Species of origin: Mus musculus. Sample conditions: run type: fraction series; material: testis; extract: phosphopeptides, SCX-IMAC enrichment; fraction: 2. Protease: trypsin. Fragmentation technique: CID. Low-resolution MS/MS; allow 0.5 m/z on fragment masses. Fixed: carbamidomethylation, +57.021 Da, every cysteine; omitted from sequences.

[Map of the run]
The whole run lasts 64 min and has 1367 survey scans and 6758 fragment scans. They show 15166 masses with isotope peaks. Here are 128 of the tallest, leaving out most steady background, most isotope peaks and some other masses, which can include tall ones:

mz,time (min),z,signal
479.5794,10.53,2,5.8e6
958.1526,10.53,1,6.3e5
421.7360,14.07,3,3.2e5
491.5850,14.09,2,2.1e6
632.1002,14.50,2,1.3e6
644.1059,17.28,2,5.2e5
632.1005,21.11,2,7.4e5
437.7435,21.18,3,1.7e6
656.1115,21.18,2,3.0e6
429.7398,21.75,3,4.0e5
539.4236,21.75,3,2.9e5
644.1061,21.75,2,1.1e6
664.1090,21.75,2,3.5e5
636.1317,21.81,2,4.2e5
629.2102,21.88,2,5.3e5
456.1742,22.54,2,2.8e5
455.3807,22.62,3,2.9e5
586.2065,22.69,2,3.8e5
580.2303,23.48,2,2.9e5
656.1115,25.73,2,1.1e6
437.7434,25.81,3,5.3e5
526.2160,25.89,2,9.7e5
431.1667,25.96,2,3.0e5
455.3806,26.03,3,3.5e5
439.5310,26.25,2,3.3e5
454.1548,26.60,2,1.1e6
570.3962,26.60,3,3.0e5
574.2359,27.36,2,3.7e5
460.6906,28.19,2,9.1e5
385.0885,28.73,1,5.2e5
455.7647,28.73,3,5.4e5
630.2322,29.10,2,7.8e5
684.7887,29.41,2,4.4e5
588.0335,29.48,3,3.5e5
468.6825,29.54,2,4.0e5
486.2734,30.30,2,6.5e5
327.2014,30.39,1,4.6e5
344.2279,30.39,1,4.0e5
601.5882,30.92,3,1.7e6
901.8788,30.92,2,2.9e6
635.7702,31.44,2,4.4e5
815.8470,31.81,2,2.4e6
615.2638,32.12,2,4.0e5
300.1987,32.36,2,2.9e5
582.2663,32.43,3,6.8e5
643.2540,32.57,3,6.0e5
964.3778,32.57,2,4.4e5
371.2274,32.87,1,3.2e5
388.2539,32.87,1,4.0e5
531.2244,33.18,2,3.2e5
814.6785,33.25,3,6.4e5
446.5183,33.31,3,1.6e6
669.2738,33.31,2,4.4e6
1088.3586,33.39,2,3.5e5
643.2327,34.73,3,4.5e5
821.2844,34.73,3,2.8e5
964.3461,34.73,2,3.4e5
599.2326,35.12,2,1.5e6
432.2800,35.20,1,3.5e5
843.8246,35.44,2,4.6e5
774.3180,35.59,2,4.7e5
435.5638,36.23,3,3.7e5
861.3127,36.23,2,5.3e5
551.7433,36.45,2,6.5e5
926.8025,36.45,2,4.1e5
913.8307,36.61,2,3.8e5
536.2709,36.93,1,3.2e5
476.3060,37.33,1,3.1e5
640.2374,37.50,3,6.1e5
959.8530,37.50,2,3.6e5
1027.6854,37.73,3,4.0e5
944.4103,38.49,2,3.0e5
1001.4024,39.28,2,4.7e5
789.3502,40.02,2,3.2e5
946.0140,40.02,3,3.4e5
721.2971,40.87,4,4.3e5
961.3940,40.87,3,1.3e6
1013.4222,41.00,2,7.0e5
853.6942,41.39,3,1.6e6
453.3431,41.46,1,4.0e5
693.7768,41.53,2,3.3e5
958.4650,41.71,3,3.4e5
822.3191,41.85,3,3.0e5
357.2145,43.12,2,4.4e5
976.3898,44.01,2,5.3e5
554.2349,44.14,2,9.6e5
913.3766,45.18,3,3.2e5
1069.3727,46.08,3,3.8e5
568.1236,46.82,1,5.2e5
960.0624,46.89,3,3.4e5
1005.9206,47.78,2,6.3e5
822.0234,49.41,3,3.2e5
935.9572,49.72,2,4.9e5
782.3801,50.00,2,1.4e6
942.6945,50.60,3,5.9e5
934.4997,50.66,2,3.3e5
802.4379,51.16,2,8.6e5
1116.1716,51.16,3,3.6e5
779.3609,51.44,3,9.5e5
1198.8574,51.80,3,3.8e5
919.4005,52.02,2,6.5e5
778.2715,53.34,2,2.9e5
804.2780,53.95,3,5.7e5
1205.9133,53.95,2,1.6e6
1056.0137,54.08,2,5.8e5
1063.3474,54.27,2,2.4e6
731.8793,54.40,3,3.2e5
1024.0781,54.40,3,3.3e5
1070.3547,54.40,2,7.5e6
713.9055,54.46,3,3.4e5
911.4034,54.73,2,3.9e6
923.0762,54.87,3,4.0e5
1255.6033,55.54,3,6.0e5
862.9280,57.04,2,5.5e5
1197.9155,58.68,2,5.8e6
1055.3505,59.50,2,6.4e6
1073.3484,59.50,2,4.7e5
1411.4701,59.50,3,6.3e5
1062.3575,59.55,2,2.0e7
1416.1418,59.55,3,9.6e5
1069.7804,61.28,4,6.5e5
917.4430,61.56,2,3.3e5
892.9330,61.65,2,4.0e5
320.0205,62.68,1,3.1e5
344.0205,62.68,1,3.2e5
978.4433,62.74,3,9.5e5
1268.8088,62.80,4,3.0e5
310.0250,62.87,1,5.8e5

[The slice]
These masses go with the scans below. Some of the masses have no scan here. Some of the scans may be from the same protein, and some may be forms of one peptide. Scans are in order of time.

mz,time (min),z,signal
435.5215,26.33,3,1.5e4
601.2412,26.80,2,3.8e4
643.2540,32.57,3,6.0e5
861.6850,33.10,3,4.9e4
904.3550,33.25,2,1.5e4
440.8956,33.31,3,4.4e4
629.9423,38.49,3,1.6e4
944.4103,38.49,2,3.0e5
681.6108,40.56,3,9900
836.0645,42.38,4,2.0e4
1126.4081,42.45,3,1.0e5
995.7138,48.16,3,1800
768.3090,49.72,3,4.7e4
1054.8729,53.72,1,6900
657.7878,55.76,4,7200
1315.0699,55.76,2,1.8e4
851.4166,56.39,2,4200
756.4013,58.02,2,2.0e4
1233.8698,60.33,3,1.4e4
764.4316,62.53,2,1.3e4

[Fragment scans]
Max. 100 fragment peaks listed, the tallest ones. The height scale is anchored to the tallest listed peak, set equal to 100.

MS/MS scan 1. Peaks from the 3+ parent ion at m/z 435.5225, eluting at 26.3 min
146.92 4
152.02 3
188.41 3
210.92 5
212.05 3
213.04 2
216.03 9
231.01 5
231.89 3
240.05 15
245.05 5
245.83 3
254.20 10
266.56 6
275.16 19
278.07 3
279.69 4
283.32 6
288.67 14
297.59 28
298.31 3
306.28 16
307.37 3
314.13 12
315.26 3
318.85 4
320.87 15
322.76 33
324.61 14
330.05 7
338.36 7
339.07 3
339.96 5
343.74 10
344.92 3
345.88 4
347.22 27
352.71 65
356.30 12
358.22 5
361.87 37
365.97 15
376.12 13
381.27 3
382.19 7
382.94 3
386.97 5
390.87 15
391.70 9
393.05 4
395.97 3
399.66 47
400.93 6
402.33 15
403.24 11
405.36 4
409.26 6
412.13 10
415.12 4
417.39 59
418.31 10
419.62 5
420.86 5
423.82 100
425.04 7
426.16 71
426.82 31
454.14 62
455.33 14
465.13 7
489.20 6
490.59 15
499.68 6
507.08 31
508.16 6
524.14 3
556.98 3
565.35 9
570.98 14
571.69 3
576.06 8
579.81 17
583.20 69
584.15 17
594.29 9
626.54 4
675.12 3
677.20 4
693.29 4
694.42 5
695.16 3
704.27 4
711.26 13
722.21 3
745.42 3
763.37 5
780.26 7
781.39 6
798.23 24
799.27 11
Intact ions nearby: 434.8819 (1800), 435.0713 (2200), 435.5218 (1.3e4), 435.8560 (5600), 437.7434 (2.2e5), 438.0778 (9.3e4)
Explained peaks:
ion	m/z
y3	454.14
y4	583.20
y5	711.26
y5++	356.30
y6	798.23
y6++	399.66
y7++	465.13
b2	275.16
b3	376.12
b4	507.08
b4++	254.20
b5	594.29
b5++	297.59
b6	722.21
b6++	361.87
b7++	426.16
b9++	579.81
y5-H2O++	347.22
b5-H2O++	288.67
b6-H2O++	352.71
y3 isotope	455.33
b4 isotope	508.16
y6 isotope	799.27
Hits:
- HHTMSQEFCK [high]
Protein: E3 ubiquitin-protein ligase BRE1A (Rnf20, Q5DTM8)

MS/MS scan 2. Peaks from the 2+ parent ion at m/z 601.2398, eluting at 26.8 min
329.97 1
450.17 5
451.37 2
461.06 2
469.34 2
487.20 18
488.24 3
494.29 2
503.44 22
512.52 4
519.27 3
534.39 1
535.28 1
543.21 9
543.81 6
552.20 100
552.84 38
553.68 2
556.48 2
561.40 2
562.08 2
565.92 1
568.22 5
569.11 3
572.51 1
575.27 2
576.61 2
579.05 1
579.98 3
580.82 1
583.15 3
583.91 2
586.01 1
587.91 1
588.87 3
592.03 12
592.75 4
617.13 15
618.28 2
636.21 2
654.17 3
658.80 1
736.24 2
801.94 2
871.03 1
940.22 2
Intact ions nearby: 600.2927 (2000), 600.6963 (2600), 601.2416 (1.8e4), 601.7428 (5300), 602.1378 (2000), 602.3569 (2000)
Explained peaks:
ion	m/z
y4	487.20
y5	654.17
y5-H3PO4	556.48
y5-H2O	636.21
b4-H3PO4	450.17
b5-H3PO4	617.13
prec-H3PO4++	552.20
prec-H2O++	592.03
b4-H3PO4 isotope	451.37
y4 isotope	488.24
b5-H3PO4 isotope	618.28
Hits:
- [Gln->pyro-Glu]-QRS[Phospho]LS[Phospho]PQSR [fairly high]
Protein: BCLAF1 and THRAP3 family member 3 (Bclaf3, A2AG58)

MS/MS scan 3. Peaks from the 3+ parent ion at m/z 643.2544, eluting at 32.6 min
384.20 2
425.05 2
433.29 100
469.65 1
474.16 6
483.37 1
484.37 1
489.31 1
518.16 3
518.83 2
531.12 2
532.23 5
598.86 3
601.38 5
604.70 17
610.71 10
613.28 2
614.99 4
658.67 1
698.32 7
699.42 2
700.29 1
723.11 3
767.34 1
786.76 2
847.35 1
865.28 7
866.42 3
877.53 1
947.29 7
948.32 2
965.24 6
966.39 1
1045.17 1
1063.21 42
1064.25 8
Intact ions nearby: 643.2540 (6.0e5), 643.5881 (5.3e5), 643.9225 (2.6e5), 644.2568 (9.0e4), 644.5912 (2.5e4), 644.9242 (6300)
Explained peaks:
ion	m/z
y5	601.38
y7	865.28
y7++	433.29
y12++	723.11
y13++	786.76
b9	1063.21
y7-H3PO4	767.34
b9-H3PO4	965.24
prec-H3PO4+++	610.71
b9-H3PO4 isotope	966.39
b9 isotope	1064.25
Hits:
- TS[Phospho]SKESS[Phospho]PVPS[Phospho]PTLDR [very low]
- T[Phospho]SSKESS[Phospho]PVPS[Phospho]PTLDR [very low]
- TSS[Phospho]KESS[Phospho]PVPS[Phospho]PTLDR [very low]
Protein: Spectrin beta chain, non-erythrocytic 1 (Sptbn1, Q62261)

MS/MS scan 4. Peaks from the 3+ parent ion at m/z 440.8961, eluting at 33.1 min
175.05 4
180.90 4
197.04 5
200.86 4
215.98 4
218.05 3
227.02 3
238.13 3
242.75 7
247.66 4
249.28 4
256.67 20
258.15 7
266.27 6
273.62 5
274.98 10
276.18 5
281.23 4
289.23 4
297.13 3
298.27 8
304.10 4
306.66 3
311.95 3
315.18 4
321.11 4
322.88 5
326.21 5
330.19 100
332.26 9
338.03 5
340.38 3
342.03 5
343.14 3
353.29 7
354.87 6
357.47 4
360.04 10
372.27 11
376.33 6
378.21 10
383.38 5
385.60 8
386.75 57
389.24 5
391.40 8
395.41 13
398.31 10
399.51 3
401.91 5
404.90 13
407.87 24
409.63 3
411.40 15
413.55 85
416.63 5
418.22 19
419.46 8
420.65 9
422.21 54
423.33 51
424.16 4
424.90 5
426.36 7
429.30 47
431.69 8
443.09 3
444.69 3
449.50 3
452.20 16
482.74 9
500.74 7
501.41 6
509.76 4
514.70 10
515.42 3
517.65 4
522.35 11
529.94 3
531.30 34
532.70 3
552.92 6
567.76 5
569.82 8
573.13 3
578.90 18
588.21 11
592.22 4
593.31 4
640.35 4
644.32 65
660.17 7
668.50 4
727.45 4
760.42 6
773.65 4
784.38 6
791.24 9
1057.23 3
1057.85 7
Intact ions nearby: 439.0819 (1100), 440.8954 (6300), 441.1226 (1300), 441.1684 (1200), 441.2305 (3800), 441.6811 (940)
Explained peaks: -
Hits: unknown

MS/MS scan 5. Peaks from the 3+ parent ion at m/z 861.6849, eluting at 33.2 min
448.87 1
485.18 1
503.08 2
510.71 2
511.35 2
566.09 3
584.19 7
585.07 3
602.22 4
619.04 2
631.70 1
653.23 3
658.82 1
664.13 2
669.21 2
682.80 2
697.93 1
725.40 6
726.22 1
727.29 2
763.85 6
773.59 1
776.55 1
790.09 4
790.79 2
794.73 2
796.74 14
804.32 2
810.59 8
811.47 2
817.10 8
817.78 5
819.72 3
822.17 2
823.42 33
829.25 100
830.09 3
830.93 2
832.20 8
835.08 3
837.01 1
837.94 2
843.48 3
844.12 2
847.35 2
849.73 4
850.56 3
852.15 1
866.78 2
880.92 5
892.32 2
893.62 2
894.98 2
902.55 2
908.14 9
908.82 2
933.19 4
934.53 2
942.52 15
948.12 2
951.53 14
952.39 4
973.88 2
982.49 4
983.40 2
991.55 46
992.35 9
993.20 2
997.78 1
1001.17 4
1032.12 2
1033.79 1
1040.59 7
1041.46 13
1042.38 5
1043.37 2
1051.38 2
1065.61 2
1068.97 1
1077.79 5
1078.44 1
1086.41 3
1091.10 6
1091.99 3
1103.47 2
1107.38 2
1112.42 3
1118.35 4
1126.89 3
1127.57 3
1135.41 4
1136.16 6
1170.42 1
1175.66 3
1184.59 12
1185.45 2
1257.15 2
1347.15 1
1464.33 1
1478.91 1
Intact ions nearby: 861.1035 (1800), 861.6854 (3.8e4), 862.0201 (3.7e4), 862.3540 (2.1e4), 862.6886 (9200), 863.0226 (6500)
Explained peaks:
ion	m/z
y7	725.40
y11++	619.04
y16++	908.14
y17++	991.55
y20++	1126.89
y21++	1184.59
b5	503.08
b6	602.22
y15-H3PO4++	810.59
y17-H3PO4++	942.52
y21-H3PO4++	1135.41
b6-H2O	584.19
b16-H3PO4++	880.92
prec-H3PO4+++	829.25
b6-H2O isotope	585.07
y7 isotope	726.22
Hits:
- SQDATVS[Phospho]PGS[Phospho]EQSEKS[Phospho]PGPIVSR [medium]
- SQDATVS[Phospho]PGSEQS[Phospho]EKS[Phospho]PGPIVSR [very low]
Protein: Zinc finger C3HC-type protein 1 (Zc3hc1, Q80YV2)

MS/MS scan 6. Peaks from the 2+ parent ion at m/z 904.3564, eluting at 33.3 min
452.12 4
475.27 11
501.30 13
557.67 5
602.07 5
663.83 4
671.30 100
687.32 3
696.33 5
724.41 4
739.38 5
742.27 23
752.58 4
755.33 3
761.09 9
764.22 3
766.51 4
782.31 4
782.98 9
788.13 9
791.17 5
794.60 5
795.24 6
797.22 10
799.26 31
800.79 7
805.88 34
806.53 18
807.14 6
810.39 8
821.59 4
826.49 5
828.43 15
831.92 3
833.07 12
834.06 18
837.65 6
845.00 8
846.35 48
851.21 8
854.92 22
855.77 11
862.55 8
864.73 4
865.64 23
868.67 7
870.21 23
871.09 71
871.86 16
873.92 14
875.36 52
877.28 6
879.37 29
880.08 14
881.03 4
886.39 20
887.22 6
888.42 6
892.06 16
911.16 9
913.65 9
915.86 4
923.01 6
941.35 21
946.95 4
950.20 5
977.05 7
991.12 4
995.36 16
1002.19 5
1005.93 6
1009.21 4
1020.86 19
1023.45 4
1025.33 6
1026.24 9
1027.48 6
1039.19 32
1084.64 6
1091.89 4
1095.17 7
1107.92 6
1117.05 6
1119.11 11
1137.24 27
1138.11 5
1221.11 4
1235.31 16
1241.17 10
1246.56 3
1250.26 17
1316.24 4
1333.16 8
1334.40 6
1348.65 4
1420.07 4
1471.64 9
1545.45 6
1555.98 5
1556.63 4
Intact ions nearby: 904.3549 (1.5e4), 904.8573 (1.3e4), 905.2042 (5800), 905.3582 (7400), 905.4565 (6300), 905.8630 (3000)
Explained peaks:
ion	m/z
y5	475.27
y7	671.30
y8	742.27
y9	799.26
y12	1246.56
b8	1009.21
b10	1137.24
y8-H2O	724.41
y9-NH3	782.31
b8-H3PO4	911.16
b8-H2O	991.12
b10-H3PO4	1039.19
b10-H2O	1119.11
b12-H3PO4	1235.31
b10 isotope	1138.11
Hits:
- DTEDTS[Phospho]S[Phospho]LGAPVSSPGK [very low]
- DT[Phospho]EDTS[Phospho]SLGAPVSSPGK [very low]
- DTEDT[Phospho]S[Phospho]SLGAPVSSPGK [very low]
- DTEDT[Phospho]SS[Phospho]LGAPVSSPGK [very low]
Protein: Solute carrier family 52, riboflavin transporter, member 3 (Slc52a3, Q9D6X5), if the peptide is right

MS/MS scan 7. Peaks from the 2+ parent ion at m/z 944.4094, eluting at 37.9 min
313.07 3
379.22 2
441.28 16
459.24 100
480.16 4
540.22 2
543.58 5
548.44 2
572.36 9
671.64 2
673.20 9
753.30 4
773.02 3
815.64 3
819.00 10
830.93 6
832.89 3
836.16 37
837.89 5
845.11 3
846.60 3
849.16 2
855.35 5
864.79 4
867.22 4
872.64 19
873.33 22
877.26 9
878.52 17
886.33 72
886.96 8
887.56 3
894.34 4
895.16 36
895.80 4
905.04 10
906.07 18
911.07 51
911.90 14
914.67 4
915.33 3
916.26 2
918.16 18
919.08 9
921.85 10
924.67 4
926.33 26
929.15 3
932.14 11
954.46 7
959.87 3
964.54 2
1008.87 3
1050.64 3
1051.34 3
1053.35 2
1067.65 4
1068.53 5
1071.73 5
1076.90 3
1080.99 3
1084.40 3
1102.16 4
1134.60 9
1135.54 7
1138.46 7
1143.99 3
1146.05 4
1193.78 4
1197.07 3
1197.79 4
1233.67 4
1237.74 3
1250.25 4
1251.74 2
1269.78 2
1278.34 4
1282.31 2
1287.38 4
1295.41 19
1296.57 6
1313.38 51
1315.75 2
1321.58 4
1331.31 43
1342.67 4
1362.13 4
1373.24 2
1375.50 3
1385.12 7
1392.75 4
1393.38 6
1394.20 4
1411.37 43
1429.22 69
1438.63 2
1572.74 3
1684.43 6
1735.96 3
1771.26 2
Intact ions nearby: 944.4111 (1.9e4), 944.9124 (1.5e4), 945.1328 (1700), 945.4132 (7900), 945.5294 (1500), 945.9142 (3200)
Explained peaks:
ion	m/z
y5	459.24
y6	572.36
y7	673.20
y10	954.46
y13	1321.58
b4	480.16
b7	753.30
y5-H2O	441.28
y17-H2O++	878.52
b6-H3PO4	540.22
b8-H3PO4	836.16
prec-H3PO4++	895.16
Hits:
- NLAT[Phospho]SADT[Phospho]PPSTIPGTGK [medium]
- NLATS[Phospho]ADT[Phospho]PPSTIPGTGK [very low]
Protein: Serine/threonine-protein kinase SMG1 (Smg1, Q8BKX6)

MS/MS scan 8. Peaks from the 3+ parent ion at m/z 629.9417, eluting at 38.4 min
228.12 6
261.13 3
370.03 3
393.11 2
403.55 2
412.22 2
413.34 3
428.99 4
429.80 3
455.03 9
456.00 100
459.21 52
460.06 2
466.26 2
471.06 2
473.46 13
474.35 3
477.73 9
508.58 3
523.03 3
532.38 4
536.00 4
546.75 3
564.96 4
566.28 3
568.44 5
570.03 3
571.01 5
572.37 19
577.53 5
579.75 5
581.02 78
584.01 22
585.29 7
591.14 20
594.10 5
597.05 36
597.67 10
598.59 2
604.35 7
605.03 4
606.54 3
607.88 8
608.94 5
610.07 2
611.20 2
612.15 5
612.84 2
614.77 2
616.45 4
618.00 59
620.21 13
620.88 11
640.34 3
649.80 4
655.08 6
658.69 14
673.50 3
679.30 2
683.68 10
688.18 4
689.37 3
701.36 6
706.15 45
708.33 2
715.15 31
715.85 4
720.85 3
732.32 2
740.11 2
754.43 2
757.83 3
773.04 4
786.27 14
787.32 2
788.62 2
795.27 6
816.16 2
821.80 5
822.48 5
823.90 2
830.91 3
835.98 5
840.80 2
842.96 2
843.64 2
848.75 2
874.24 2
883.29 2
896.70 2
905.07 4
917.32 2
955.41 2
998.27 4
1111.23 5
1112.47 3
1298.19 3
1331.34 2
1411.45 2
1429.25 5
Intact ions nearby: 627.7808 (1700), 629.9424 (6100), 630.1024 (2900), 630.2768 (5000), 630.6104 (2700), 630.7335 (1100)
Explained peaks:
ion	m/z
y5	459.21
y6	572.37
y7	673.50
y10++	477.73
y11++	568.44
y15++	795.27
y16++	830.91
b2	228.12
b12++	658.69
y15-H2O++	786.27
b6-H2O	620.21
b13-H2O++	706.15
b13++ or b14-H3PO4++	715.15
prec-H3PO4+++	597.05
y5 isotope	460.06
Hits:
- NLAT[Phospho]SADT[Phospho]PPSTIPGTGK [low]
- NLATS[Phospho]ADT[Phospho]PPSTIPGTGK [very low]
Protein: Serine/threonine-protein kinase SMG1 (Smg1, Q8BKX6)

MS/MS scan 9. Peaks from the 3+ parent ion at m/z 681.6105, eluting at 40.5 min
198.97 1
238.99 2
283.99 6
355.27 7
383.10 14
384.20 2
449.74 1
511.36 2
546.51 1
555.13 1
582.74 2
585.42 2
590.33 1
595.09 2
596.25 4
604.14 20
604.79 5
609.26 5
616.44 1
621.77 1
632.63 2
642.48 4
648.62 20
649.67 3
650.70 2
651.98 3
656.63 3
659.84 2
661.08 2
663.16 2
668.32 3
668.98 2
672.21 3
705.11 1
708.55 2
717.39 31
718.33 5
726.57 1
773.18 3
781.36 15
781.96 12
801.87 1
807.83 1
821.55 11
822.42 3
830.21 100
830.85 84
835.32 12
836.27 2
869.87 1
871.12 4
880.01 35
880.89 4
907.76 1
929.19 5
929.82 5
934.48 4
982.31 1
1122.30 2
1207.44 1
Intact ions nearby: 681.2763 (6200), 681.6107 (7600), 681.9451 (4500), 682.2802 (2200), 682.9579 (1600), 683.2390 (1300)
Explained peaks:
ion	m/z
y9++	604.14
y11++	717.39
y12++	781.96
y13++	830.21
y14++	880.01
y15++	929.19
b3	283.99
b4	383.10
b6	609.26
b8	835.32
b16++	934.48
y11-H3PO4++	668.32
y13-H3PO4++	781.36
y13-H2O++ or y13-NH3++	821.55
prec-H3PO4+++	648.62
b4 isotope	384.20
b8 isotope	836.27
Hits:
- ALVVPEPEPDS[Phospho]DS[Phospho]NQER as its M+1 isotope [high]
Protein: E3 ubiquitin-protein ligase BRE1A (Rnf20, Q5DTM8)

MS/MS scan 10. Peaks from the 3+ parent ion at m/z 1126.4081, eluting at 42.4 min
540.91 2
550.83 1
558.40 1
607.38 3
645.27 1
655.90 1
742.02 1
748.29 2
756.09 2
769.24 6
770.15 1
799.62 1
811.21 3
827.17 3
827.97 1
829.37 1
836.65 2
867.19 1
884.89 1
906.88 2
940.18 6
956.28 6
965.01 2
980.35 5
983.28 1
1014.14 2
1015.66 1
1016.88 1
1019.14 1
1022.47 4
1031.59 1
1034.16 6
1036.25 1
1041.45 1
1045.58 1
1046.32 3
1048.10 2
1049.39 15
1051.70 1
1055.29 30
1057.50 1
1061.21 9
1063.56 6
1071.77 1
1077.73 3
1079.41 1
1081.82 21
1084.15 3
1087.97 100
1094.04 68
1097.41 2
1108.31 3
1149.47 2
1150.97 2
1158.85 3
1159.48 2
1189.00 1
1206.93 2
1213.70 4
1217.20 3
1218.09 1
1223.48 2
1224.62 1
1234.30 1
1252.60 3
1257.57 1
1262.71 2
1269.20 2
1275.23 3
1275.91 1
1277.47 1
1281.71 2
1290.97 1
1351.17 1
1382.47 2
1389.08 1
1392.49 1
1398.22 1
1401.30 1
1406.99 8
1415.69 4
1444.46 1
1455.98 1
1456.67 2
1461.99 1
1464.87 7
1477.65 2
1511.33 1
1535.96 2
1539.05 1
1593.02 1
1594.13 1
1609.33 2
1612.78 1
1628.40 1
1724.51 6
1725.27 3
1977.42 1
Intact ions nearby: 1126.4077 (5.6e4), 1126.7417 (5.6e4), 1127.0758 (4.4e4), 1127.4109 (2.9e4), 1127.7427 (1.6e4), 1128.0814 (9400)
Explained peaks:
ion	m/z
y10	1213.70
y10++	607.38
y18++	1063.56
y21++	1206.93
y25++	1464.87
b10	1022.47
b12	1252.60
b16	1724.51
b23++	1275.23
y17-H3PO4++	965.01
y18-NH3++	1055.29
y22-H2O++	1262.71
y24-H2O++	1406.99
y25-H3PO4++	1415.69
b14-H3PO4	1382.47
b20-H3PO4++	1034.16
prec-H3PO4+++	1094.04
Hits:
- GPAGS[Phospho]PCEEGDDVEEDGTS[Phospho]DLRDEAS[Phospho]SVTR [very low]
- GPAGS[Phospho]PCEEGDDVEEDGTS[Phospho]DLRDEASS[Phospho]VTR [very low]
- GPAGS[Phospho]PCEEGDDVEEDGTS[Phospho]DLRDEASSVT[Phospho]R [very low]
Protein: Zinc finger CCCH domain-containing protein 18 (Zc3h18, Q0P678), if the peptide is right

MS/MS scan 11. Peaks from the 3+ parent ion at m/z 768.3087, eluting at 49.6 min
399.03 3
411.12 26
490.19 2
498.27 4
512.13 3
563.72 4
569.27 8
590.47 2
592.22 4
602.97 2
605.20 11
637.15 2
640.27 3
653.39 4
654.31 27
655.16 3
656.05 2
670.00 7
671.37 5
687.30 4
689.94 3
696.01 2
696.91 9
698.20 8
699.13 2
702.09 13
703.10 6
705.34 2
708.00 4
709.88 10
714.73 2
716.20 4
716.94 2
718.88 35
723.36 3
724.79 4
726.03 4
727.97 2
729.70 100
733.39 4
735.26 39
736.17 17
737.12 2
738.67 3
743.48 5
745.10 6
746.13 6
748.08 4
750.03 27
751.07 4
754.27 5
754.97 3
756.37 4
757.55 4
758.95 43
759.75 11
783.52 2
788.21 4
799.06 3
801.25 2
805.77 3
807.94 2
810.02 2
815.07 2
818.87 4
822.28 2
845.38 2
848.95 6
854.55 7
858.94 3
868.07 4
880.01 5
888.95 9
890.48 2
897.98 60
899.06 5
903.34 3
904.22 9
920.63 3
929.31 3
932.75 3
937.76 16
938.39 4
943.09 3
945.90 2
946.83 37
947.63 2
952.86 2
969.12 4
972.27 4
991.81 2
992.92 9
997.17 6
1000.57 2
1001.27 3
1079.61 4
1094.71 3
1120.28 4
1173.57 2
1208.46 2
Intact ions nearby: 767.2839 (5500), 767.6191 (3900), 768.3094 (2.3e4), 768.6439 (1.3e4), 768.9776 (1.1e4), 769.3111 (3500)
Explained peaks:
ion	m/z
y3	411.12
y4	498.27
y5	569.27
y6	698.20
b10	1120.28
b18++	946.83
y7-H3PO4	671.37
b12-H3PO4	1208.46
b12-H3PO4++	605.20
b14-H3PO4++	718.88
b14-H2O++	758.95
b15-H3PO4++	754.27
b16-H3PO4++	818.87
b17-H3PO4++	854.55
b18-H3PO4++	897.98
b18-H2O++	937.76
prec-H3PO4+++	735.26
y6 isotope	699.13
Hits:
- S[Phospho]S[Phospho]KASLGSLEGEVEAEASS[Phospho]PK [very low]
- SS[Phospho]KAS[Phospho]LGSLEGEVEAEASS[Phospho]PK [very low]
- S[Phospho]SKAS[Phospho]LGSLEGEVEAEASS[Phospho]PK [very low]
Protein: AHNAK nucleoprotein (Ahnak, E9Q616), if the peptide is right

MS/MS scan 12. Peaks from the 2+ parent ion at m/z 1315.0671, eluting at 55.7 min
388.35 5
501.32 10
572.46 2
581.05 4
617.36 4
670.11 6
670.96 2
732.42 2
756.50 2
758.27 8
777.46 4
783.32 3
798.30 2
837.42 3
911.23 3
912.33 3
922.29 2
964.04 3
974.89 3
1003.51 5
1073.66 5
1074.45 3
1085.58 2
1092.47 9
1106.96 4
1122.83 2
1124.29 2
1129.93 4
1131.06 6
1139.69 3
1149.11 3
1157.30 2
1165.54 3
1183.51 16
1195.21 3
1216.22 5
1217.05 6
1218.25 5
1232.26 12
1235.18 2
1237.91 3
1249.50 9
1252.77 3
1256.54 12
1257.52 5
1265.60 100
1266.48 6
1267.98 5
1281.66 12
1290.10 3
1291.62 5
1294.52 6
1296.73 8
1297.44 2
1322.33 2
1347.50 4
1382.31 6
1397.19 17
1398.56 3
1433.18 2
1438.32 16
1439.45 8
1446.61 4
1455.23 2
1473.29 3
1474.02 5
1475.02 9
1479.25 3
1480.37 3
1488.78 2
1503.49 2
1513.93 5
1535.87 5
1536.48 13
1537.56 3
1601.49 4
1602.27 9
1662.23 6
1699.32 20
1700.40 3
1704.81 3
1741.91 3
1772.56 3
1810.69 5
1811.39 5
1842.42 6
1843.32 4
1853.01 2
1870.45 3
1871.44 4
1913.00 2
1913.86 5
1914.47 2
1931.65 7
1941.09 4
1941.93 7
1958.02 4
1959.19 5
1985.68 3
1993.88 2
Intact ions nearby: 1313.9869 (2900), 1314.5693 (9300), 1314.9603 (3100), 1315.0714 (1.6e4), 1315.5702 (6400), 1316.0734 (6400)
Explained peaks:
ion	m/z
y4	388.35
y5	501.32
y6	572.46
y8	758.27
y11	1183.51
y14	1536.48
y15	1699.32
b6	617.36
b10	1092.47
b17	1985.68
y11-H3PO4	1085.58
y12-H2O	1294.52
y14-H3PO4	1438.32
y15-H3PO4	1601.49
y18-H3PO4	1913.86
b8-H2O	783.32
b13-H3PO4	1347.50
b16-H3PO4	1772.56
y23-H2O++ or y23-NH3++	1249.50
prec-H3PO4++	1265.60
y14-H3PO4 isotope	1439.45
y14 isotope	1537.56
y15 isotope	1700.40
Hits:
- LSAITMALQYGS[Phospho]ES[Phospho]EEDAALAAAR as its M+1 isotope [high]
Protein: Protein polybromo-1 (Pbrm1, F8VQD1)

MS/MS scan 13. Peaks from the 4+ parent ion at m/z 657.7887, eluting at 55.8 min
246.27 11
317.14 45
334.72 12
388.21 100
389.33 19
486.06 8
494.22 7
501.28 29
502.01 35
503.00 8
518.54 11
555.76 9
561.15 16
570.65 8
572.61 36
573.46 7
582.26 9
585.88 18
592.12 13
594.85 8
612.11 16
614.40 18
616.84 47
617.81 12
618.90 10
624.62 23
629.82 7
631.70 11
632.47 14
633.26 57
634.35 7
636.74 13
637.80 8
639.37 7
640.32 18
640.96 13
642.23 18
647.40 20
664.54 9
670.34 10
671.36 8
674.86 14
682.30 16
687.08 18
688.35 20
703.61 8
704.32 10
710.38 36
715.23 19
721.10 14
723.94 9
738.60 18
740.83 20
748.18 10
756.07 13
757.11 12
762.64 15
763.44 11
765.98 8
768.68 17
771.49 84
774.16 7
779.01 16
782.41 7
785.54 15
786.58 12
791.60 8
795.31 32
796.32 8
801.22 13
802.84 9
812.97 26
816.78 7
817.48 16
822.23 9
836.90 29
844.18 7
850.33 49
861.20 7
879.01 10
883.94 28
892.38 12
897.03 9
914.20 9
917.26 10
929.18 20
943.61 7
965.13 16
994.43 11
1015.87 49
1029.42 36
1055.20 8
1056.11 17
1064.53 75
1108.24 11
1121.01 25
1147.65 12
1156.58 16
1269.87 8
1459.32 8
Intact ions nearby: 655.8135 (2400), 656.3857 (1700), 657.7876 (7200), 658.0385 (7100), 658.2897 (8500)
Explained peaks:
ion	m/z
y2	246.27
y3	317.14
y4	388.21
y5	501.28
y14++	768.68
y15++	850.33
y16++	914.20
b7	688.35
b19++	1064.53
b20++	1121.01
b21++	1156.58
b7-H2O	670.34
b15-H3PO4++	822.23
b19-H3PO4++	1015.87
b21-H2O++	1147.65
prec-H3PO4++++	633.26
y4 isotope	389.33
Hits:
- LSAITMALQYGS[Phospho]ES[Phospho]EEDAALAAAR [medium]
- LSAITMALQY[Phospho]GS[Phospho]ESEEDAALAAAR [very low]
- LSAITMALQY[Phospho]GSES[Phospho]EEDAALAAAR [very low]
Protein: Protein polybromo-1 (Pbrm1, F8VQD1)

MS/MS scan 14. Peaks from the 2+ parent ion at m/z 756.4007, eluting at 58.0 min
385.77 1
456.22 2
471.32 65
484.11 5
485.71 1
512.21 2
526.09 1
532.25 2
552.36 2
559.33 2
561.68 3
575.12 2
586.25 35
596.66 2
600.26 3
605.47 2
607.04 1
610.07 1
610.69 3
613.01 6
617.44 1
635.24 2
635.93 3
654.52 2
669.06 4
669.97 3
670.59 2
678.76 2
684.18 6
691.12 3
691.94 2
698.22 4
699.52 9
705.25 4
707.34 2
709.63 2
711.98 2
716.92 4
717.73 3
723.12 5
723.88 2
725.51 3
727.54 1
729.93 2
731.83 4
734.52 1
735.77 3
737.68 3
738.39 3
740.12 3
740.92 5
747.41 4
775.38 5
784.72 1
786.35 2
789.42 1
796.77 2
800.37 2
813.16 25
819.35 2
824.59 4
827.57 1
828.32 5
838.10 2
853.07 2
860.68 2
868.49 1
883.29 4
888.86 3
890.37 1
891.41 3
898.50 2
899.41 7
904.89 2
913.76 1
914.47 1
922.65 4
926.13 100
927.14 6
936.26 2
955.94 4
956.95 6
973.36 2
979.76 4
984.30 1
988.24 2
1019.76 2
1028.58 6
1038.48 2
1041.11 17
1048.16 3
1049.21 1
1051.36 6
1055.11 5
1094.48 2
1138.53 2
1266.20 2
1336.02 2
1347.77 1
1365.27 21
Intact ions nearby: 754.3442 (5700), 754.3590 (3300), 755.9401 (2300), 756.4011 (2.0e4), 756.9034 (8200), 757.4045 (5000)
Explained peaks:
ion	m/z
y4	471.32
y5	586.25
y6	699.52
y7	828.32
y8	899.41
b4	484.11
b6	684.18
b7	813.16
b8	926.13
b9	1041.11
b12	1365.27
a4	456.22
b8 isotope	927.14
Hits:
- [Carbamyl]-VVEIEAEIDPQVK [fairly high]
Protein: Nuclear autoantigenic sperm protein (Nasp, Q99MD9)

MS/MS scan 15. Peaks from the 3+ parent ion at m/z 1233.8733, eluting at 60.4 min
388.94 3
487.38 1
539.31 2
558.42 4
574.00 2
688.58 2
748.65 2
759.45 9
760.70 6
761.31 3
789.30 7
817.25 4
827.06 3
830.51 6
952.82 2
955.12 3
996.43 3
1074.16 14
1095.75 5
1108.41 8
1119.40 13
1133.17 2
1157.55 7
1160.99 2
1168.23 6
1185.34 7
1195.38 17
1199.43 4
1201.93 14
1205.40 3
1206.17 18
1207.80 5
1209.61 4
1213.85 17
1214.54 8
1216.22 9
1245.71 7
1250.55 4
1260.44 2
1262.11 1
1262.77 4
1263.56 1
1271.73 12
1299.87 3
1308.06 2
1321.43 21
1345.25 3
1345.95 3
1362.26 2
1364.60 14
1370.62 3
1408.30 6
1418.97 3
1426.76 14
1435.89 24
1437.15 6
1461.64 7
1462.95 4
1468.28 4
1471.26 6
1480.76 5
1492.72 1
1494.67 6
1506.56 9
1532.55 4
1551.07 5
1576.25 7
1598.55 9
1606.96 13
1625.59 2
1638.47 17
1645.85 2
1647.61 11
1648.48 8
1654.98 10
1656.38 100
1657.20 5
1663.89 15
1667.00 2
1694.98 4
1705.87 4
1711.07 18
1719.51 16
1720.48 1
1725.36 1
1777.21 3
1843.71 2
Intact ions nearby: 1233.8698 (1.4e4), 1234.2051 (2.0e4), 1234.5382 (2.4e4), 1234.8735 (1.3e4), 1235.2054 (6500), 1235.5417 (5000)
Explained peaks:
ion	m/z
y4	487.38
y6	688.58
y7	759.45
y8	830.51
y11	1157.55
y23++	1308.06
y24++	1364.60
y25++	1408.30
y30++	1656.38
y31++	1705.87
b12	1199.43
b24++	1321.43
b26++	1435.89
b27++	1471.26
b28++	1506.56
b31++	1663.89
b33++	1777.21
b26-H2O++	1426.76
b31-H2O++	1654.98
b22-H2O++ or b22-NH3++	1213.85
y30-H2O++ or y30-NH3++	1647.61
Hits:
- STTVPNIDGSLNT[Phospho]EDDDDDEDDVVDLAANSLLNK [fairly high]
Protein: ATP-dependent RNA helicase DDX25 (Ddx25, Q9QY15)

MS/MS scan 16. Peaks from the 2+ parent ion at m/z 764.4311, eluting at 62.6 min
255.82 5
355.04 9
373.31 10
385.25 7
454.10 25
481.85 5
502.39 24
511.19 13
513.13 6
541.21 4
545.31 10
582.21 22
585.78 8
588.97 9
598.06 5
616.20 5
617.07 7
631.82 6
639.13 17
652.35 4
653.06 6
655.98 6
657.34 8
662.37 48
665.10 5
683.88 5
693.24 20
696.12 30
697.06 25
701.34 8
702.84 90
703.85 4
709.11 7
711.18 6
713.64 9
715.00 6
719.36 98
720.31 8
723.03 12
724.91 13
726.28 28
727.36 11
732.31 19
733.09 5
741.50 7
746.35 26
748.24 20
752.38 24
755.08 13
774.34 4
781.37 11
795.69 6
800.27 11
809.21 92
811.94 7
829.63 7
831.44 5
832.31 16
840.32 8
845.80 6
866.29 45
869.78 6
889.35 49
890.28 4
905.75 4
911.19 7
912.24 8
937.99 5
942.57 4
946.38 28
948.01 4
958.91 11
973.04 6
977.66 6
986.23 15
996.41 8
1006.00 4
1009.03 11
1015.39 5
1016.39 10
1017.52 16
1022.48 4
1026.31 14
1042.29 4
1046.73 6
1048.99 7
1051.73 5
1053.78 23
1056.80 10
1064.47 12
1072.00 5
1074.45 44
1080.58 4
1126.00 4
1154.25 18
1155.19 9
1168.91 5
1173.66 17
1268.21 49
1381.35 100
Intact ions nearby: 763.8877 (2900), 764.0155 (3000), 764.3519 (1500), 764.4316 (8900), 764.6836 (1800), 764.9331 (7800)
Explained peaks:
ion	m/z
y3	373.31
y4	502.39
y5	662.37
y6	719.36
y7	832.31
y8	889.35
y9	946.38
y10	1017.52
y11	1074.45
y12	1173.66
y14++	693.24
b3	355.04
b4	454.10
b5	511.19
b6	582.21
b7	639.13
b8	696.12
b9	809.21
b10	866.29
b11	1026.31
b14	1381.35
a9	781.37
prec-H2O++	755.08
y6 isotope	720.31
y8 isotope	890.28
Hits:
- [Carbamyl]-VLVVGAGGIGCELLK [fairly high]
Protein: SUMO-activating enzyme subunit 2 (Uba2, Q9Z1F9)

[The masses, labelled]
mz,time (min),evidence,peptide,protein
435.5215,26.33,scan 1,HHTMSQEFCK,Rnf20
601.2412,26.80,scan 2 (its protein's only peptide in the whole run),[Gln->pyro-Glu]-QRS[Phospho]LS[Phospho]PQSR,Bclaf3 (rests on one peptide)
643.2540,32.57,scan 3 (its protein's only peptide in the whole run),TS[Phospho]SKESS[Phospho]PVPS[Phospho]PTLDR (site uncertain),Sptbn1 (rests on one peptide)
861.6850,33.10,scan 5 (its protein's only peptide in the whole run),SQDATVS[Phospho]PGS[Phospho]EQSEKS[Phospho]PGPIVSR (site uncertain),Zc3hc1 (rests on one peptide)
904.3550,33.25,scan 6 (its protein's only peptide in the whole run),DTEDTS[Phospho]S[Phospho]LGAPVSSPGK (only a guess),"Slc52a3, if the peptide is right (rests on one peptide)"
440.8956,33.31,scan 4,not assigned,-
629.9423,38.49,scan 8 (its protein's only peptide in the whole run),NLAT[Phospho]SADT[Phospho]PPSTIPGTGK (site uncertain),Smg1 (rests on one peptide)
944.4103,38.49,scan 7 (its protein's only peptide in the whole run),NLAT[Phospho]SADT[Phospho]PPSTIPGTGK (site uncertain),Smg1 (rests on one peptide)
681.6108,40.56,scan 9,ALVVPEPEPDS[Phospho]DS[Phospho]NQER as its M+1 isotope,Rnf20
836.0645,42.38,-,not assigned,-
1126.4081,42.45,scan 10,GPAGS[Phospho]PCEEGDDVEEDGTS[Phospho]DLRDEAS[Phospho]SVTR (only a guess),"Zc3h18, if the peptide is right"
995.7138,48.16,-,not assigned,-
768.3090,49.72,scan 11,S[Phospho]S[Phospho]KASLGSLEGEVEAEASS[Phospho]PK (only a guess),"Ahnak, if the peptide is right"
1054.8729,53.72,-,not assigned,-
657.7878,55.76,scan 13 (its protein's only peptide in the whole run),LSAITMALQYGS[Phospho]ES[Phospho]EEDAALAAAR (site uncertain),Pbrm1 (rests on one peptide)
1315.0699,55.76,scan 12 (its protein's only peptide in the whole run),LSAITMALQYGS[Phospho]ES[Phospho]EEDAALAAAR as its M+1 isotope,Pbrm1 (rests on one peptide)
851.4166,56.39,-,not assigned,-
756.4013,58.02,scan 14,[Carbamyl]-VVEIEAEIDPQVK,Nasp
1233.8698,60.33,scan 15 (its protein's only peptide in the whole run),STTVPNIDGSLNT[Phospho]EDDDDDEDDVVDLAANSLLNK,Ddx25 (rests on one peptide)
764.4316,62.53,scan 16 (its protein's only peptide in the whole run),[Carbamyl]-VLVVGAGGIGCELLK,Uba2 (rests on one peptide)

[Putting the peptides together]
- Scans 1 and 9: 2 peptides of E3 ubiquitin-protein ligase BRE1A (Rnf20, Q5DTM8). These scans cover residues 126-142 and 243-252 of its 973 residues.